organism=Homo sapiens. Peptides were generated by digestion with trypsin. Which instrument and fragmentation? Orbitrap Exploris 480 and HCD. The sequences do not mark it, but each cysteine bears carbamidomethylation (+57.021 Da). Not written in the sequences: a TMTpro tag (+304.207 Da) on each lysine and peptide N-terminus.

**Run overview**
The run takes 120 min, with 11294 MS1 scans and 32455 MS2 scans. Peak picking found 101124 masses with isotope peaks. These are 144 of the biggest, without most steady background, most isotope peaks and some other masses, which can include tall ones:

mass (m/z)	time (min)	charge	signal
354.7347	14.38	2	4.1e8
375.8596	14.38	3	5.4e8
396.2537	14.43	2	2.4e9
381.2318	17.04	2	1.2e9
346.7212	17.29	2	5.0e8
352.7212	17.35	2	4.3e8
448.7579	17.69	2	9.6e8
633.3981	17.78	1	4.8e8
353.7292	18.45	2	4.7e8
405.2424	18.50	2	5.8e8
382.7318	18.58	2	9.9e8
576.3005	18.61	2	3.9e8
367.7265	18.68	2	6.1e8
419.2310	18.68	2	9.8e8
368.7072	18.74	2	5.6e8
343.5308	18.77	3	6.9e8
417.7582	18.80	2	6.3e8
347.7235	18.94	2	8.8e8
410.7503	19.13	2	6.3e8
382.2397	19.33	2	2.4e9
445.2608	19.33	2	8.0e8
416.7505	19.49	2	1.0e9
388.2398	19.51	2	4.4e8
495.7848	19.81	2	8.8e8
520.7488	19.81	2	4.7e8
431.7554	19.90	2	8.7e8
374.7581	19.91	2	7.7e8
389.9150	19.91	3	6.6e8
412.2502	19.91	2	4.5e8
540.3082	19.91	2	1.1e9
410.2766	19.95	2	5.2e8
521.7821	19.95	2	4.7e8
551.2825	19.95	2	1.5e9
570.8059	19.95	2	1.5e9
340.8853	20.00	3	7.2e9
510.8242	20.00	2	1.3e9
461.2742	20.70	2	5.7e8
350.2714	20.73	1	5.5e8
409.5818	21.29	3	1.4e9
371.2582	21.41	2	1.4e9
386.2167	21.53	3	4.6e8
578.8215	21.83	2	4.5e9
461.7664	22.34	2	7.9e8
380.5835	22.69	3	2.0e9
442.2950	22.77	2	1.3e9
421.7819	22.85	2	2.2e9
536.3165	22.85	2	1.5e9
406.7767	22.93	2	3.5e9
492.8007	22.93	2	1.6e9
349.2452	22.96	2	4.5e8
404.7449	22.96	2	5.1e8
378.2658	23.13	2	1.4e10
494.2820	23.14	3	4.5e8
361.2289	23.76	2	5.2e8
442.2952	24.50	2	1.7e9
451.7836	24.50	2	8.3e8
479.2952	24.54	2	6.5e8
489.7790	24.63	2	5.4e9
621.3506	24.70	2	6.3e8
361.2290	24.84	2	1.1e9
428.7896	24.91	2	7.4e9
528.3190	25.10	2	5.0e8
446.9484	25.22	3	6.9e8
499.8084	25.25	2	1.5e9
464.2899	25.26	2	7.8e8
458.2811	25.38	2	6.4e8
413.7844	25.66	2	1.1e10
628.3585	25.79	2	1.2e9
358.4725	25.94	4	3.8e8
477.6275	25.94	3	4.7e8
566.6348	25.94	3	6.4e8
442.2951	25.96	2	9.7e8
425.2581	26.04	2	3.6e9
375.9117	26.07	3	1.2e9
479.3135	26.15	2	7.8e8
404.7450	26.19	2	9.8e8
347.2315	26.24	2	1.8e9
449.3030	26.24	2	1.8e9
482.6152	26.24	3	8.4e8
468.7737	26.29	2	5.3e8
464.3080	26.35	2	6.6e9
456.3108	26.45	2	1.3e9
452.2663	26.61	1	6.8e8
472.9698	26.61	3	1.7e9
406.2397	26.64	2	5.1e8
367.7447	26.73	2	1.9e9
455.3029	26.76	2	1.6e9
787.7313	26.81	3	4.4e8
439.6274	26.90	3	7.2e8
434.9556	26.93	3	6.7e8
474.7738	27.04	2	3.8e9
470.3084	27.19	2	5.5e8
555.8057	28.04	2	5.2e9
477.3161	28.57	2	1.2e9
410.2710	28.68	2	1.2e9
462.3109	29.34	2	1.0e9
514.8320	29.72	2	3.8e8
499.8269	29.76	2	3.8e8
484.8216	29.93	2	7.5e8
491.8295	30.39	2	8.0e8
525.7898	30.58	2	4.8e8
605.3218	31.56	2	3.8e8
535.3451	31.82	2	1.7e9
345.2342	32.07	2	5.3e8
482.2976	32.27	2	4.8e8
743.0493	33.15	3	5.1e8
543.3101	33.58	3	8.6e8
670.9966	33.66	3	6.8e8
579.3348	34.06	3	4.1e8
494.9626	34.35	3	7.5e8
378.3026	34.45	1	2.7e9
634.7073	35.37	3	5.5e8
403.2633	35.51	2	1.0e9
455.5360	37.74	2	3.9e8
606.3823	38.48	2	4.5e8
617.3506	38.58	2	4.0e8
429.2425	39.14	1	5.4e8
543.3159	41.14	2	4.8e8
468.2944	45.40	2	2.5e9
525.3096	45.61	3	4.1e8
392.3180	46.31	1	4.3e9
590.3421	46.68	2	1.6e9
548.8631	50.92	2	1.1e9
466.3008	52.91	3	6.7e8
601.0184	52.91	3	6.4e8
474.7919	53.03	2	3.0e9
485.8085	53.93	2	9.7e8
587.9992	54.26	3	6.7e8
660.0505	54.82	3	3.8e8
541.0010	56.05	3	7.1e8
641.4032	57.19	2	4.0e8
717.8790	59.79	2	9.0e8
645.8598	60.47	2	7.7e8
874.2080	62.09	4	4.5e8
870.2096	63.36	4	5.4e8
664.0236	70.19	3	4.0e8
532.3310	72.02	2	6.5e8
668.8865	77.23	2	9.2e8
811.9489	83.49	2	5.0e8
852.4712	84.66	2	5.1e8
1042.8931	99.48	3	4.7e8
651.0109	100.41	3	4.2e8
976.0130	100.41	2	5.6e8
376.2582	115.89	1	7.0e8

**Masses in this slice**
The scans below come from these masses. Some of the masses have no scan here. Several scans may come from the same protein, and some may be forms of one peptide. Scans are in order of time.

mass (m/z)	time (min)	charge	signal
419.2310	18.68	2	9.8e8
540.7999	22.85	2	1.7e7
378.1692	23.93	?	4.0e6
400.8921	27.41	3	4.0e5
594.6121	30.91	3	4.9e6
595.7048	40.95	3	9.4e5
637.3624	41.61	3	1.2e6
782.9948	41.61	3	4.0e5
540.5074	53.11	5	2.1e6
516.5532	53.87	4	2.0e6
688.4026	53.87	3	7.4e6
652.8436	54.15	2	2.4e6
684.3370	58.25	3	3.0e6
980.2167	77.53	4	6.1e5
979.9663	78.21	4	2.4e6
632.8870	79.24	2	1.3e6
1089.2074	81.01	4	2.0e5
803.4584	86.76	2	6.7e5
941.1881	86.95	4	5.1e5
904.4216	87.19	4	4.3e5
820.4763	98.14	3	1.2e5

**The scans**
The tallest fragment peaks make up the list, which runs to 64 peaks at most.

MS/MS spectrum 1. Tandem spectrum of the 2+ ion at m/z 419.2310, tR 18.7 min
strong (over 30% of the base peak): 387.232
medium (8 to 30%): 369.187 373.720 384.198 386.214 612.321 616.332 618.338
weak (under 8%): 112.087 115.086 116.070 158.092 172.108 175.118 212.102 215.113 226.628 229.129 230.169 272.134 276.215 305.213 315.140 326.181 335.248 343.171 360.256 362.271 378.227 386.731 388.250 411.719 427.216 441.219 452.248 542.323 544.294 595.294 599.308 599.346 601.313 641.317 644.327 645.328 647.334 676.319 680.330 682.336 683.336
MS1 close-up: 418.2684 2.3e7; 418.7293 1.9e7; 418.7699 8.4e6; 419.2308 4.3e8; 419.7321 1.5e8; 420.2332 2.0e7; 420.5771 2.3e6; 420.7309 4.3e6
Fragment matches: -
First choice: unidentified

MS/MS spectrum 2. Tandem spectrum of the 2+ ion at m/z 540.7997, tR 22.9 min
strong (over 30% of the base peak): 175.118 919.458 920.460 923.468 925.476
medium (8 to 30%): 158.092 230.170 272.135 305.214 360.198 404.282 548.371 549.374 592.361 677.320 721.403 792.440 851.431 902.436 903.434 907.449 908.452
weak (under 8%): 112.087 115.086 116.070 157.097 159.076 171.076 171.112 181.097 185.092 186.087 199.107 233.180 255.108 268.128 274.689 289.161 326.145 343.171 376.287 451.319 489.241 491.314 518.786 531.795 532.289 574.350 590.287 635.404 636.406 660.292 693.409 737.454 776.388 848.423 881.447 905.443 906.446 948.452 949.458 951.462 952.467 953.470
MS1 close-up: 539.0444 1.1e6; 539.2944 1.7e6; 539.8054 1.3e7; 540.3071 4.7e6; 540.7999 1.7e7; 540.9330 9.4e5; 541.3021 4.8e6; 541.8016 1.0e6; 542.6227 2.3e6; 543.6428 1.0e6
Fragment matches: y1 at 175.118, y2 at 289.161, y3 at 360.198, y4 at 489.241, y5 at 590.287, y6 at 677.320, b1 at 404.282, b2 at 491.314, b3 at 592.361, b4 at 721.403, b5 at 792.440, y1-NH3 at 158.092, y2-NH3 at 272.135, y3-NH3 at 343.171, y6-NH3 at 660.292, b3-H2O at 574.350, a1 at 376.287, a4 at 693.409, prec-H2O²⁺ at 531.795, prec-NH3²⁺ at 532.289, R-NH3 immonium at 112.087, intact tag at 305.214
First choice: VSTEANR
Match confidence: firm
Source protein: Protein XRP2 (RP2, O75695)

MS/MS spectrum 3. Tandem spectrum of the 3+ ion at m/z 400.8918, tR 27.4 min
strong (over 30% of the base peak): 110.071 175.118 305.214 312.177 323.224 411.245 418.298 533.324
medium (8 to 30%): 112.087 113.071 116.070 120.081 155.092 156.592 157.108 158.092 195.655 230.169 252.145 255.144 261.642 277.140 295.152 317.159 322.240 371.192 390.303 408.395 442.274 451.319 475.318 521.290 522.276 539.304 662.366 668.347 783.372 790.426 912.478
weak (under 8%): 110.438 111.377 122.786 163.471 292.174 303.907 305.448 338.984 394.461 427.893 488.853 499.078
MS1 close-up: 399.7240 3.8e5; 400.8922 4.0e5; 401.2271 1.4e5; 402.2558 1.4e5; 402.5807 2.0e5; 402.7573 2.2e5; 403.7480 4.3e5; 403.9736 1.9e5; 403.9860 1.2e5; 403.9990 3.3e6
Fragment matches: y1 at 175.118, y2 at 312.177, y2²⁺ at 156.592, y3 at 411.245, y4 at 539.304, y5 at 668.347, y6 at 783.372, b1 at 418.298, b2 at 533.324, b3 at 662.366, b4 at 790.426, y1-H2O at 157.108, y1-NH3 at 158.092, y2-NH3 at 295.152, y4-H2O at 521.290, y4-NH3 at 522.276, y4-NH3²⁺ at 261.642, a1 at 390.303, H immonium at 110.071, R-NH3 immonium at 112.087, intact tag at 305.214
First choice: IDEQVHR
Match confidence: firm
Source protein: Nucleoporin NDC1 (NDC1, Q9BTX1) (or a close relative)

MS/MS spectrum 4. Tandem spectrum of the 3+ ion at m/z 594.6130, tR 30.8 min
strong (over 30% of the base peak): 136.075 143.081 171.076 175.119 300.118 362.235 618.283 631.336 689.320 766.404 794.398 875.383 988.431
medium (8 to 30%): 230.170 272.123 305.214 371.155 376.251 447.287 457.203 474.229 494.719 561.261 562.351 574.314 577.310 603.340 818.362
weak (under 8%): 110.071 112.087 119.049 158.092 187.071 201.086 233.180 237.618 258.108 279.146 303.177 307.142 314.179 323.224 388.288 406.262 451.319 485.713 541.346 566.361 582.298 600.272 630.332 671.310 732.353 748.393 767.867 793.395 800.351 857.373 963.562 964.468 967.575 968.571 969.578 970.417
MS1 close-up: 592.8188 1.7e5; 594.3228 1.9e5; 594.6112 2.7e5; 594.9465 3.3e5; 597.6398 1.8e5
Fragment matches: y1 at 175.119, y4 at 474.229, y4²⁺ at 237.618, y5 at 561.261, y6 at 618.283, y7 at 689.320, y8 at 818.362, y9 at 875.383, y10 at 988.431, y10²⁺ at 494.719, b1 at 362.235, b3 at 574.314, b4 at 631.336, b5 at 794.398, b7 at 964.468, y1-NH3 at 158.092, y4-NH3 at 457.203, y6-H2O at 600.272, y7-H2O at 671.310, y8-H2O at 800.351, y9-H2O at 857.373, y10-H2O at 970.417, y10-H2O²⁺ at 485.713, a4 at 603.340, a5 at 766.404, int(P[Oxidation]G-CO) at 143.081, int(P[Oxidation]G) at 171.076, int(GE) at 187.071, int(EA) at 201.086, int(GEA) at 258.108, int(P[Oxidation]GE) at 300.118, int(P[Oxidation]GEA) at 371.155, R-NH3 immonium at 112.087, Y immonium at 136.075, intact tag at 305.214
First choice: GPDGYP[Oxidation]GEAGSP[Oxidation]GER
Match confidence: fair
Source protein: Collagen alpha-2(VI) chain (COL6A2, P12110), if the peptide is right

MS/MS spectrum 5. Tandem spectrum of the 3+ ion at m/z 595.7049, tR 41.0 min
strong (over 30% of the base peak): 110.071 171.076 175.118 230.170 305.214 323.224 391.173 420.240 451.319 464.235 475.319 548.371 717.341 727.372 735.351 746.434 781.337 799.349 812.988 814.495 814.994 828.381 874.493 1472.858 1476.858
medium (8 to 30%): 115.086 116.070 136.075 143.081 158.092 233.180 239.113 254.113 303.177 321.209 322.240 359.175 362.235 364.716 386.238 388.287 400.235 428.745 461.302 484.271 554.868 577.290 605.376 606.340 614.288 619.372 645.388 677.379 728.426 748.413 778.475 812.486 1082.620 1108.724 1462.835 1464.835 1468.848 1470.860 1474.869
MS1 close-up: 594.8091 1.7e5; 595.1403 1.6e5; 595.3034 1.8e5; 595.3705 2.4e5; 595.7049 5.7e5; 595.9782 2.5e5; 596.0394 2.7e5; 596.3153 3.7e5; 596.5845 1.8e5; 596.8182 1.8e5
Fragment matches: y1 at 451.319, y2 at 548.371, y5 at 1108.724, y5²⁺ at 554.868, b1 at 420.240, b3 at 606.340, b4 at 677.379, b5 at 748.413, b7²⁺ at 619.372, intact tag at 305.214
First choice: DSVAAGKPK
Match confidence: fair
Source protein: Microtubule-associated protein 1B (MAP1B, P46821), if the peptide is right

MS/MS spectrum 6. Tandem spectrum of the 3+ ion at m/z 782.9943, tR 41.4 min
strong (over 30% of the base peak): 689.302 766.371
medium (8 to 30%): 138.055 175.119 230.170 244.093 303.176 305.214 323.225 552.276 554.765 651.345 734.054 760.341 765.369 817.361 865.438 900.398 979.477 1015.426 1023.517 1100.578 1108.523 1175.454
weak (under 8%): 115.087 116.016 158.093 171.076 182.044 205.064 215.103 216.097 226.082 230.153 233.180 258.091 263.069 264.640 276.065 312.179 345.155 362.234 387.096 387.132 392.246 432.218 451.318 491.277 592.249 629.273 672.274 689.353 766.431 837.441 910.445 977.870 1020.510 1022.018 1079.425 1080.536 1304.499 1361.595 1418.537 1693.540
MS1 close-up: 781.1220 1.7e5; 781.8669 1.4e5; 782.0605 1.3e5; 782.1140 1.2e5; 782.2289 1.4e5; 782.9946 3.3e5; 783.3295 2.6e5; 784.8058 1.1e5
Fragment matches: y1 at 175.119, y2 at 303.176, y3 at 432.218, y4 at 592.249, y5 at 689.302, y5²⁺ at 345.155, y6 at 760.341, y7 at 817.361, y9 at 1079.425, b1 at 392.246, b2 at 552.276, b3 at 651.345, b4 at 766.371, b5 at 865.438, b6 at 979.477, b7 at 1108.523, y1-NH3 at 158.093, y5-NH3 at 672.274, y8-CH4SO at 900.398, y9-CH4SO at 1015.426, y10-CH4SO at 1175.454, y11-CH4SO at 1304.499, y12-CH4SO at 1418.537, a5 at 837.441, a7 at 1080.536, int(M[Oxidation]G) at 205.064, int(VD) at 215.103, int(NE-CO) at 216.097, int(NE-H2O) at 226.082, int(NE) at 244.093, int(PC) at 258.091, int(DM[Oxidation]) at 263.069, int(CD) at 276.065, int(PCE) at 387.132, intact tag at 305.214
First choice: SCVDVNECDM[Oxidation]GAPCEQR
Match confidence: firm
Source protein: EGF-containing fibulin-like extracellular matrix protein 2 (EFEMP2, O95967)

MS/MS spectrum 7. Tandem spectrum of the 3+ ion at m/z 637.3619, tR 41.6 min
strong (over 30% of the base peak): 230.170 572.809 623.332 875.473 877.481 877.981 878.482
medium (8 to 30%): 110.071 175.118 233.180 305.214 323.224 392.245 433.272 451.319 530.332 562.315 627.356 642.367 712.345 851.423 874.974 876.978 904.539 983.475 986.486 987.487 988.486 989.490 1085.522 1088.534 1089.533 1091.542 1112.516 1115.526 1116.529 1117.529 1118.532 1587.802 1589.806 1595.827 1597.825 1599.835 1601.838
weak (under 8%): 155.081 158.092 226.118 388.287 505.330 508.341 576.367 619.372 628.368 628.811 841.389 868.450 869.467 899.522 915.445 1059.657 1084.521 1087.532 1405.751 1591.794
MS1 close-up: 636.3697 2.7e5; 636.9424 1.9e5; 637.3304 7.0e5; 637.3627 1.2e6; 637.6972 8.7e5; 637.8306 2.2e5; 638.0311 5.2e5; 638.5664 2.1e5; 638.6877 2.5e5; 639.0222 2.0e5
Fragment matches: y1 at 175.118, y5 at 627.356, y6 at 1059.657, y6²⁺ at 530.332, y9 at 1405.751, b1 at 392.245, b2 at 505.330, b3 at 576.367, b5 at 851.423, b6²⁺ at 642.367, y1-NH3 at 158.092, intact tag at 305.214
First choice: SIACDKPQQVR
Match confidence: good
Source protein: Collagen alpha-2(VI) chain (COL6A2, P12110)

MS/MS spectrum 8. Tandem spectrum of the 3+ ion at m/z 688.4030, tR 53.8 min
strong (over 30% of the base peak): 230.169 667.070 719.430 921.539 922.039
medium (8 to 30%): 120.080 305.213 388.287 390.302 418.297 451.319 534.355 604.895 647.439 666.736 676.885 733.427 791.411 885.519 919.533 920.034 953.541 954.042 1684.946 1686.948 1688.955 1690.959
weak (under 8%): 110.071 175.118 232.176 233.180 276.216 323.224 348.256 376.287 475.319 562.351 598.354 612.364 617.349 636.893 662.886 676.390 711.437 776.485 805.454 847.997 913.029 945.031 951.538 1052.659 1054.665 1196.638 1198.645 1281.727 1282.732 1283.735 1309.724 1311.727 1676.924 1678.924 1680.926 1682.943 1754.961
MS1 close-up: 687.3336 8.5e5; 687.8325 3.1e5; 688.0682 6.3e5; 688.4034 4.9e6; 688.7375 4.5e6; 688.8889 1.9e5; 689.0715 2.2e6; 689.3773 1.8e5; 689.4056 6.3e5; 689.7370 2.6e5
Fragment matches: y1 at 451.319, y2 at 598.354, y3 at 711.437, y5²⁺ at 636.893, b1 at 418.297, b2 at 475.319, b3 at 562.351, b4 at 676.390, b6²⁺ at 612.364, b7²⁺ at 676.885, b8²⁺ at 733.427, y3-CH4SO at 647.439, y4-CH4SO at 776.485, y5-CH4SO²⁺ at 604.895, a1 at 390.302, a3 at 534.355, prec-CH4SO³⁺ at 667.070, intact tag at 305.213
First choice: LGSNDKEIM[Oxidation]K
Match confidence: firm
Source protein: Tubulointerstitial nephritis antigen-like (TINAGL1, Q9GZM7)

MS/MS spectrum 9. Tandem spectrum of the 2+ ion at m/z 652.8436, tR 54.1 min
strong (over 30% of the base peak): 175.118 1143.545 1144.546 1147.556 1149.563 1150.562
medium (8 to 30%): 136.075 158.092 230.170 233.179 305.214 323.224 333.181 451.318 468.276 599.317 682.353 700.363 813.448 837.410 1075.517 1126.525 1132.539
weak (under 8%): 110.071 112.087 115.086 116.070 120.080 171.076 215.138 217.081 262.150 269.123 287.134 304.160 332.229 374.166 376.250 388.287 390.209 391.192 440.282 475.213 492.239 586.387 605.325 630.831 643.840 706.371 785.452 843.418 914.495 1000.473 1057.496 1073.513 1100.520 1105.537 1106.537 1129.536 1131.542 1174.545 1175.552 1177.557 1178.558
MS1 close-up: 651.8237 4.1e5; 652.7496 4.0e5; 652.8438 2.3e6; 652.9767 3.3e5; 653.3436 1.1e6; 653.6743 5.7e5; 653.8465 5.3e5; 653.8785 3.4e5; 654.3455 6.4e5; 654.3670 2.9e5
Fragment matches: y1 at 175.118, y2 at 304.160, y3 at 391.192, y4 at 492.239, y5 at 605.325, y6 at 706.371, y7 at 837.410, b1 at 468.276, b2 at 599.317, b3 at 700.363, b4 at 813.448, b5 at 914.495, y1-NH3 at 158.092, y2-NH3 at 287.134, y3-NH3 at 374.166, y4-NH3 at 475.213, b3-H2O at 682.353, a1 at 440.282, a4 at 785.452, prec-H2O²⁺ at 643.840, R-NH3 immonium at 112.087, Y immonium at 136.075, intact tag at 305.214
First choice: YMTITSER
Match confidence: firm
Source protein: EGF-containing fibulin-like extracellular matrix protein 2 (EFEMP2, O95967)

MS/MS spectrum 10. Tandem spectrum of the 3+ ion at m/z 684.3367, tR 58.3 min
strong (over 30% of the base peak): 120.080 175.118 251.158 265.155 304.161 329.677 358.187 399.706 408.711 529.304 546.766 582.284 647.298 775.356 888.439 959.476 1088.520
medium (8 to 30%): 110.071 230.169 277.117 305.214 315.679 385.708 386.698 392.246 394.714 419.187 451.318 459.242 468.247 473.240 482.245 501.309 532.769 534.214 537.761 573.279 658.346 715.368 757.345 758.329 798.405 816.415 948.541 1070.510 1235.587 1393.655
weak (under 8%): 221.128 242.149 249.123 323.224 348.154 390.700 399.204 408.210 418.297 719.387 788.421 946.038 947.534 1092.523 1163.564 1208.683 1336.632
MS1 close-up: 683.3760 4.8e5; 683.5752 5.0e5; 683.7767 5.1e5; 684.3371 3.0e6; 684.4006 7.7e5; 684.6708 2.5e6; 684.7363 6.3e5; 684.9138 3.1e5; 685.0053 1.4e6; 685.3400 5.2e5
Fragment matches: y1 at 175.118, y2 at 304.161, y3 at 419.187, y4 at 534.214, y5 at 647.298, y6 at 775.356, y7 at 888.439, y8 at 959.476, y9 at 1088.520, y10 at 1235.587, y11 at 1336.632, y12 at 1393.655, b1 at 392.246, b2 at 529.304, b2²⁺ at 265.155, b3 at 658.346, b3²⁺ at 329.677, b4 at 715.368, b4²⁺ at 358.187, b5 at 816.415, b5²⁺ at 408.711, b6²⁺ at 482.245, b7 at 1092.523, b7²⁺ at 546.766, b8 at 1163.564, b8²⁺ at 582.284, y6-H2O at 757.345, y6-NH3 at 758.329, y9-H2O at 1070.510, b5-H2O at 798.405, b5-H2O²⁺ at 399.706, b6-H2O²⁺ at 473.240, b7-H2O²⁺ at 537.761, b8-H2O²⁺ at 573.279, a2 at 501.309, a5 at 788.421, int(TF-CO) at 221.128, int(IQ) at 242.149, int(TF) at 249.123, int(FE) at 277.117, int(FEA) at 348.154, H immonium at 110.071, F immonium at 120.080, intact tag at 305.214
First choice: SHEGTFEAIQLDDER
Match confidence: firm
Source protein: Collagen alpha-2(VI) chain (COL6A2, P12110)

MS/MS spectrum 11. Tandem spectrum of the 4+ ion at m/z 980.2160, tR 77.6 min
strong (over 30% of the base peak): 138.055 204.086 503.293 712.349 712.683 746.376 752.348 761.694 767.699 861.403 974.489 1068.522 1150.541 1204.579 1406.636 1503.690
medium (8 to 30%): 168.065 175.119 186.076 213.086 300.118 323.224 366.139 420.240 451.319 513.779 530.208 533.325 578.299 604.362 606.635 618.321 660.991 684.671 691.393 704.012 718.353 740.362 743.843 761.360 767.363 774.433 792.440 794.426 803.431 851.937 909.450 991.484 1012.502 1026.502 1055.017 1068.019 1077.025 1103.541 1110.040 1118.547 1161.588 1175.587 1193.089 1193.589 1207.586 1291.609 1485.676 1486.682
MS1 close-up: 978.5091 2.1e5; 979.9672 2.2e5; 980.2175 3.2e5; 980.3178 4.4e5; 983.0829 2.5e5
Fragment matches: y1 at 175.119, y4 at 503.293, y5 at 618.321, y6 at 746.376, y7 at 861.403, y8 at 974.489, y9 at 1103.541, y10 at 1204.579, y11 at 1291.609, y12 at 1406.636, y13 at 1503.690, y13²⁺ at 752.348, b1 at 420.240, b2 at 533.325, b3 at 604.362, b4 at 691.393, b5 at 792.440, b7²⁺ at 513.779, b8²⁺ at 578.299, b11²⁺ at 794.426, b12²⁺ at 851.937, b13²⁺ at 909.450, b13³⁺ at 606.635, b14³⁺ at 660.991, b15²⁺ at 1026.502, b15³⁺ at 684.671, b16²⁺ at 1077.025, b16³⁺ at 718.353, b17²⁺ at 1150.541, b17³⁺ at 767.363, y13-H2O at 1485.676, b5-H2O at 774.433, b16-H2O²⁺ at 1068.019, int(PD) at 213.086, int(PDS) at 300.118, int(PDSTE) at 530.208, b17³⁺ isotope at 767.699, b16-H2O²⁺ isotope at 1068.522, y13-H2O isotope at 1486.682
First choice: DIASTPHELYRN[Deamidated]DYATM[Oxidation]LPDSTEIDQDTINR with an M+2 precursor
Match confidence: good
Source protein: Collagen alpha-2(VI) chain (COL6A2, P12110)

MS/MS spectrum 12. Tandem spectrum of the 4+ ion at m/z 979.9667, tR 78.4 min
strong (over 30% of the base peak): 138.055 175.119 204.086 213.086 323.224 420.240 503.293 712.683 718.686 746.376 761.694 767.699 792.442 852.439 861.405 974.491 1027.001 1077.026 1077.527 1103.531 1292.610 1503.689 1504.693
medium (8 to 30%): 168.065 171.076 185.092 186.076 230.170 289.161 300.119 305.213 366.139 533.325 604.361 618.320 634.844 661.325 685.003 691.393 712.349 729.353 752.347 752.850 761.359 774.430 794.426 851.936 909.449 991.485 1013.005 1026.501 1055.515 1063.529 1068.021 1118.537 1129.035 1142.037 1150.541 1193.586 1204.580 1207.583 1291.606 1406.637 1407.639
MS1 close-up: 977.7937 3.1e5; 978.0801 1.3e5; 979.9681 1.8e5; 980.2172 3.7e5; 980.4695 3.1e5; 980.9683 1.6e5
Fragment matches: y1 at 175.119, y2 at 289.161, y4 at 503.293, y5 at 618.320, y6 at 746.376, y7 at 861.405, y8 at 974.491, y9 at 1103.531, y10 at 1204.580, y11 at 1291.606, y12 at 1406.637, y13 at 1503.689, y13²⁺ at 752.347, b1 at 420.240, b2 at 533.325, b3 at 604.361, b4 at 691.393, b5 at 792.442, b9²⁺ at 634.844, b11²⁺ at 794.426, b12²⁺ at 851.936, b13²⁺ at 909.449, b15²⁺ at 1026.501, b16²⁺ at 1077.026, b17²⁺ at 1150.541, y6-NH3 at 729.353, b5-H2O at 774.430, b16-H2O²⁺ at 1068.021, b17-NH3²⁺ at 1142.037, int(PD-CO) at 185.092, int(PD) at 213.086, int(PDS) at 300.119, intact tag at 305.213, y13²⁺ isotope at 752.850, b12²⁺ isotope at 852.439, b15²⁺ isotope at 1027.001, b16²⁺ isotope at 1077.527, y11 isotope at 1292.610, y12 isotope at 1407.639, y13 isotope at 1504.693
First choice: DIASTPHELYRN[Deamidated]DYATM[Oxidation]LPDSTEIDQDTINR with an M+1 precursor
Match confidence: good
Source protein: Collagen alpha-2(VI) chain (COL6A2, P12110)

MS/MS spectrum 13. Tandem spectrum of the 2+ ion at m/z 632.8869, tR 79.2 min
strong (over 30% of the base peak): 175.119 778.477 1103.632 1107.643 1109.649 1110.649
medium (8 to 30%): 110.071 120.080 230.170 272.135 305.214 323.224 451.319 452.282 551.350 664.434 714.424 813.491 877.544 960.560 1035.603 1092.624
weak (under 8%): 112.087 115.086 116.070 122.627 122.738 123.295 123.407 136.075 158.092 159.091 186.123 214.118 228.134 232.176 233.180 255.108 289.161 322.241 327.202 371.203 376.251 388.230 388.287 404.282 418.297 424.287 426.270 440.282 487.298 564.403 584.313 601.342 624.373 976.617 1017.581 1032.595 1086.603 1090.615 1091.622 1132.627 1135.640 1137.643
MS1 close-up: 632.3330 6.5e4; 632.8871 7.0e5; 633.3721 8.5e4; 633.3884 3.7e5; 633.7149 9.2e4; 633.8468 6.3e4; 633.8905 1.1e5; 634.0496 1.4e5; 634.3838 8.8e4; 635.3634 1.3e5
Fragment matches: y1 at 175.119, y2 at 289.161, y3 at 388.230, y4 at 487.298, y5 at 601.342, y6 at 714.424, y7 at 813.491, b1 at 452.282, b2 at 551.350, b3 at 664.434, b4 at 778.477, b5 at 877.544, b6 at 976.617, y1-NH3 at 158.092, y2-NH3 at 272.135, y3-NH3 at 371.203, y5-NH3 at 584.313, a1 at 424.287, prec-NH3²⁺ at 624.373, int(VIN) at 327.202, int(VINV) at 426.270, R-NH3 immonium at 112.087, F immonium at 120.080, intact tag at 305.214
First choice: FVINVVNR
Match confidence: firm
Source protein: Collagen alpha-2(VI) chain (COL6A2, P12110)

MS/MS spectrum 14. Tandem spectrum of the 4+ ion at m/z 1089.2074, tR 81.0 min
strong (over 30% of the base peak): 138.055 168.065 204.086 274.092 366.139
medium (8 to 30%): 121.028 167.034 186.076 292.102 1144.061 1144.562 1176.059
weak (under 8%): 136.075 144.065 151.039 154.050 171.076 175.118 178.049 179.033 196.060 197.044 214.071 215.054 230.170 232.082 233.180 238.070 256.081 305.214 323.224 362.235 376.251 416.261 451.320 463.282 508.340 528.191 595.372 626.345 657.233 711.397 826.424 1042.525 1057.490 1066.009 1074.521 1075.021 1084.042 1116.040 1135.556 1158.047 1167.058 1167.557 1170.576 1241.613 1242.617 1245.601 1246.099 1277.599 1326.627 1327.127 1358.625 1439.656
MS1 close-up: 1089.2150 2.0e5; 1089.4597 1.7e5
Fragment matches: y1 at 175.118, y3 at 416.261, b1 at 362.235, b2 at 463.282, b4 at 711.397, b5 at 826.424, b7 at 1057.490, b8 at 1170.576, b9 at 1241.613, y9-NH3 at 1074.521, HexNAc fragment oxonium at 138.055, HexNAc fragment oxonium at 144.065, HexNAc-2H2O oxonium at 168.065, HexNAc-H2O oxonium at 186.076, HexNAc oxonium at 204.086, NeuAc-H2O oxonium at 274.092, NeuAc oxonium at 292.102, HexHexNAc oxonium at 366.139, Hex2HexNAc oxonium at 528.191, HexHexNAcNeuAc oxonium at 657.233, Y1²⁺ at 1176.059, Y2²⁺ at 1277.599, Y3²⁺ at 1358.625, Y4²⁺ at 1439.656, intact tag at 305.214, b9 isotope at 1242.617
First choice: GTFTDCALAN[Glycan:HexNAc4Hex5NeuAc2]M[Oxidation]TEQIR with an M+1 precursor
Match confidence: good
Source protein: Collagen alpha-2(VI) chain (COL6A2, P12110)

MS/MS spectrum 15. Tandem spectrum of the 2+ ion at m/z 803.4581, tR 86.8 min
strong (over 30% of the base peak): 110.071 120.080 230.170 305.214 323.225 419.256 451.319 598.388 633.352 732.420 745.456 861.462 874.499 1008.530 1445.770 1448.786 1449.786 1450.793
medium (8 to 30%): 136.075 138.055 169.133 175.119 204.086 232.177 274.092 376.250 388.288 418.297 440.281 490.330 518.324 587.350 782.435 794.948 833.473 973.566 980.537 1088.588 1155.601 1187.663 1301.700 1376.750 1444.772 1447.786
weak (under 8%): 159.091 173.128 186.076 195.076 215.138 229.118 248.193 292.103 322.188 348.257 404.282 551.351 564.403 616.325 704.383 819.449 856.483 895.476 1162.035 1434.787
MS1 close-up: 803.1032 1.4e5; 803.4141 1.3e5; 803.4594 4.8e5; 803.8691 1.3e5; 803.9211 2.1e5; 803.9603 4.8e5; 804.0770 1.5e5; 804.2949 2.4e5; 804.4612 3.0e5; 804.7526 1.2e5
Fragment matches: y1 at 451.319, y2 at 598.388, y3 at 745.456, y4 at 874.499, y5 at 973.566, y6 at 1088.588, y7 at 1187.663, b1 at 419.256, b2 at 518.324, b3 at 633.352, b4 at 732.420, b5 at 861.462, b6 at 1008.530, b7 at 1155.601, y4-H2O at 856.483, b3-NH3 at 616.325, a2 at 490.330, a6 at 980.537, prec-NH3²⁺ at 794.948, int(VE) at 229.118, F immonium at 120.080, intact tag at 305.214
First choice: NVDVEFFK
Match confidence: firm
Source protein: Microtubule-associated protein 1B (MAP1B, P46821)

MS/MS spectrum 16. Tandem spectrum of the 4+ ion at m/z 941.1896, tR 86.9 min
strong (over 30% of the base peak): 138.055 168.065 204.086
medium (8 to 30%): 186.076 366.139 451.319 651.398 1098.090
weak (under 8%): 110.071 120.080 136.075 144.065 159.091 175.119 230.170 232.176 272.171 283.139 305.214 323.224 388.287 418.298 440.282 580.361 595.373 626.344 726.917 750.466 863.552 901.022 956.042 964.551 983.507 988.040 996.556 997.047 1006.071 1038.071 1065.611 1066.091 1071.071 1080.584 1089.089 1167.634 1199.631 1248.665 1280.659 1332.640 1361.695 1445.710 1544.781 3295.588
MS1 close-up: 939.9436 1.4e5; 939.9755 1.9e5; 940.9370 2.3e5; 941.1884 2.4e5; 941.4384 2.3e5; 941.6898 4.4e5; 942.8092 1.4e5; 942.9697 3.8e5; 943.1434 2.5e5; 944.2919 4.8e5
Fragment matches: y1 at 451.319, y2 at 580.361, y3 at 651.398, y4 at 750.466, y5 at 863.552, y7 at 1065.611, HexNAc fragment oxonium at 138.055, HexNAc fragment oxonium at 144.065, HexNAc-2H2O oxonium at 168.065, HexNAc-H2O oxonium at 186.076, HexNAc oxonium at 204.086, HexHexNAc oxonium at 366.139, Y0²⁺ at 996.556, Y1²⁺ at 1098.090, Y2²⁺ at 1199.631, Y3²⁺ at 1280.659, F immonium at 120.080, intact tag at 305.214
First choice: NM[Oxidation]TLFSDLVAEK, glycosylated (about 1769 Da of glycan, composition uncertain), taking the precursor as the M+1 isotope peak
Match confidence: good
Source protein: Collagen alpha-2(VI) chain (COL6A2, P12110)

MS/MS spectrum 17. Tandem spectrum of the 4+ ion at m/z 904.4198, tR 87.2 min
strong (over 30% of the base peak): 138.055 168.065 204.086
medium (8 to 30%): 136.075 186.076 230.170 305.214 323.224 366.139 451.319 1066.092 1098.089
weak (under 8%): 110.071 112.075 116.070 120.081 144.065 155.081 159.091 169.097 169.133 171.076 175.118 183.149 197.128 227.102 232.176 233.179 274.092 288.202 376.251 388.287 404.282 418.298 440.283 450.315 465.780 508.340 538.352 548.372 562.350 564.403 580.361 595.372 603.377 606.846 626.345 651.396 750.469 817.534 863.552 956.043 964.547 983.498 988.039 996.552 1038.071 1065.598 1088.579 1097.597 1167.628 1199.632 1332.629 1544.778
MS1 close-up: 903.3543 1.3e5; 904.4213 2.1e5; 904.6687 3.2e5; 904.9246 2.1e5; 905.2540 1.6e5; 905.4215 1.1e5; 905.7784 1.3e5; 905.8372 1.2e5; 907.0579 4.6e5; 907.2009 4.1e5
Fragment matches: y1 at 451.319, y2 at 580.361, y3 at 651.396, y4 at 750.469, y5 at 863.552, y7 at 1065.598, y8²⁺ at 606.846, y2-H2O at 562.350, HexNAc fragment oxonium at 138.055, HexNAc fragment oxonium at 144.065, HexNAc-2H2O oxonium at 168.065, HexNAc-H2O oxonium at 186.076, HexNAc oxonium at 204.086, HexHexNAc oxonium at 366.139, Y0²⁺ at 996.552, Y1²⁺ at 1098.089, Y2²⁺ at 1199.632, F immonium at 120.081, intact tag at 305.214
First choice: N[Glycan:HexNAc4Hex5]M[Oxidation]TLFSDLVAEK
Match confidence: good
Source protein: Collagen alpha-2(VI) chain (COL6A2, P12110)

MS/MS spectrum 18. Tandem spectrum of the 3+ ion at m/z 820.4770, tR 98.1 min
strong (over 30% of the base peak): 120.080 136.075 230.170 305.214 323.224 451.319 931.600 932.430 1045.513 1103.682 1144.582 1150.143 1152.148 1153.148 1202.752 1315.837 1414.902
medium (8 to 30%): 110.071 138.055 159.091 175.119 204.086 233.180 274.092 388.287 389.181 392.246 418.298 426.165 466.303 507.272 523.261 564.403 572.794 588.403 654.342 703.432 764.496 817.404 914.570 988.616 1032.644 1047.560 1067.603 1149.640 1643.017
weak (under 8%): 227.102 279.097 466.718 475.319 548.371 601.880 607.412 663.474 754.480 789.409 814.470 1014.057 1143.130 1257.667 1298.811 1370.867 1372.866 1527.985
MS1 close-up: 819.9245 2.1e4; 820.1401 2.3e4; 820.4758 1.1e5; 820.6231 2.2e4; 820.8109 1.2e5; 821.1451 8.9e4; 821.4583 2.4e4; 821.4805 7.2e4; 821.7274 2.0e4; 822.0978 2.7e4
Fragment matches: y1 at 451.319, y5 at 931.600, y5²⁺ at 466.303, y6 at 1032.644, y7 at 1103.682, y8 at 1202.752, y8²⁺ at 601.880, y9 at 1315.837, y10 at 1414.902, y11 at 1527.985, y11²⁺ at 764.496, y12 at 1643.017, b1 at 392.246, b2 at 507.272, b3 at 654.342, b4 at 817.404, b5 at 932.430, b6 at 1045.513, b7 at 1144.582, b8 at 1257.667, y5-NH3 at 914.570, y9-NH3 at 1298.811, a4 at 789.409, prec-H2O³⁺ at 814.470, int(YD) at 279.097, int(DFY) at 426.165, F immonium at 120.080, Y immonium at 136.075, intact tag at 305.214
First choice: SDFYDIVLVATPLNRK
Match confidence: firm
Source protein: Prenylcysteine oxidase 1 (PCYOX1, Q9UHG3)

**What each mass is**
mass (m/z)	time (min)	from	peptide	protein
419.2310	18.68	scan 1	unassigned	-
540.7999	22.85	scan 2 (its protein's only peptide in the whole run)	VSTEANR	RP2 (rests on one peptide)
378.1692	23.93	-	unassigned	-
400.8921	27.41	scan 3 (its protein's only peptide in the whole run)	IDEQVHR	NDC1 (or a close relative) (rests on one peptide)
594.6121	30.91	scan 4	GPDGYP[Oxidation]GEAGSP[Oxidation]GER (uncertain)	COL6A2, if the peptide is right
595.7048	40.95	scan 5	DSVAAGKPK (uncertain)	MAP1B, if the peptide is right
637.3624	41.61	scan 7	SIACDKPQQVR	COL6A2
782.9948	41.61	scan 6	SCVDVNECDM[Oxidation]GAPCEQR	EFEMP2
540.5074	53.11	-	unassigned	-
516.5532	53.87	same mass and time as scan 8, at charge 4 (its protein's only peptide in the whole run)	LGSNDKEIM[Oxidation]K	TINAGL1 (rests on one peptide)
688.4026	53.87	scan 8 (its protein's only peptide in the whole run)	LGSNDKEIM[Oxidation]K	TINAGL1 (rests on one peptide)
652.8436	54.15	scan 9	YMTITSER	EFEMP2
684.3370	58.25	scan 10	SHEGTFEAIQLDDER	COL6A2
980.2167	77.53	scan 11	DIASTPHELYRN[Deamidated]DYATM[Oxidation]LPDSTEIDQDTINR with an M+2 precursor	COL6A2
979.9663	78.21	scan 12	DIASTPHELYRN[Deamidated]DYATM[Oxidation]LPDSTEIDQDTINR with an M+1 precursor	COL6A2
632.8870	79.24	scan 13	FVINVVNR	COL6A2
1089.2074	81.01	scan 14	GTFTDCALAN[Glycan:HexNAc4Hex5NeuAc2]M[Oxidation]TEQIR with an M+1 precursor	COL6A2
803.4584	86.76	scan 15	NVDVEFFK	MAP1B
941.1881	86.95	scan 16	NM[Oxidation]TLFSDLVAEK, glycosylated (about 1769 Da of glycan, composition uncertain), taking the precursor as the M+1 isotope peak	COL6A2
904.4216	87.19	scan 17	N[Glycan:HexNAc4Hex5]M[Oxidation]TLFSDLVAEK	COL6A2
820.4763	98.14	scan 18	SDFYDIVLVATPLNRK	PCYOX1

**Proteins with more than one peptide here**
- Scans 6 and 9: 2 peptides of EGF-containing fibulin-like extracellular matrix protein 2 (EFEMP2, O95967). These scans cover residues 200-216 and 347-354 of its 443 residues.
- Scans 7, 10, 11, 12, 13, 14, 16 and 17: 6 peptides of Collagen alpha-2(VI) chain (COL6A2, P12110). These scans cover residues 131-146, 203-233, 637-644, 666-680 and 774-796 of its 1019 residues. Scan 4 may belong here too.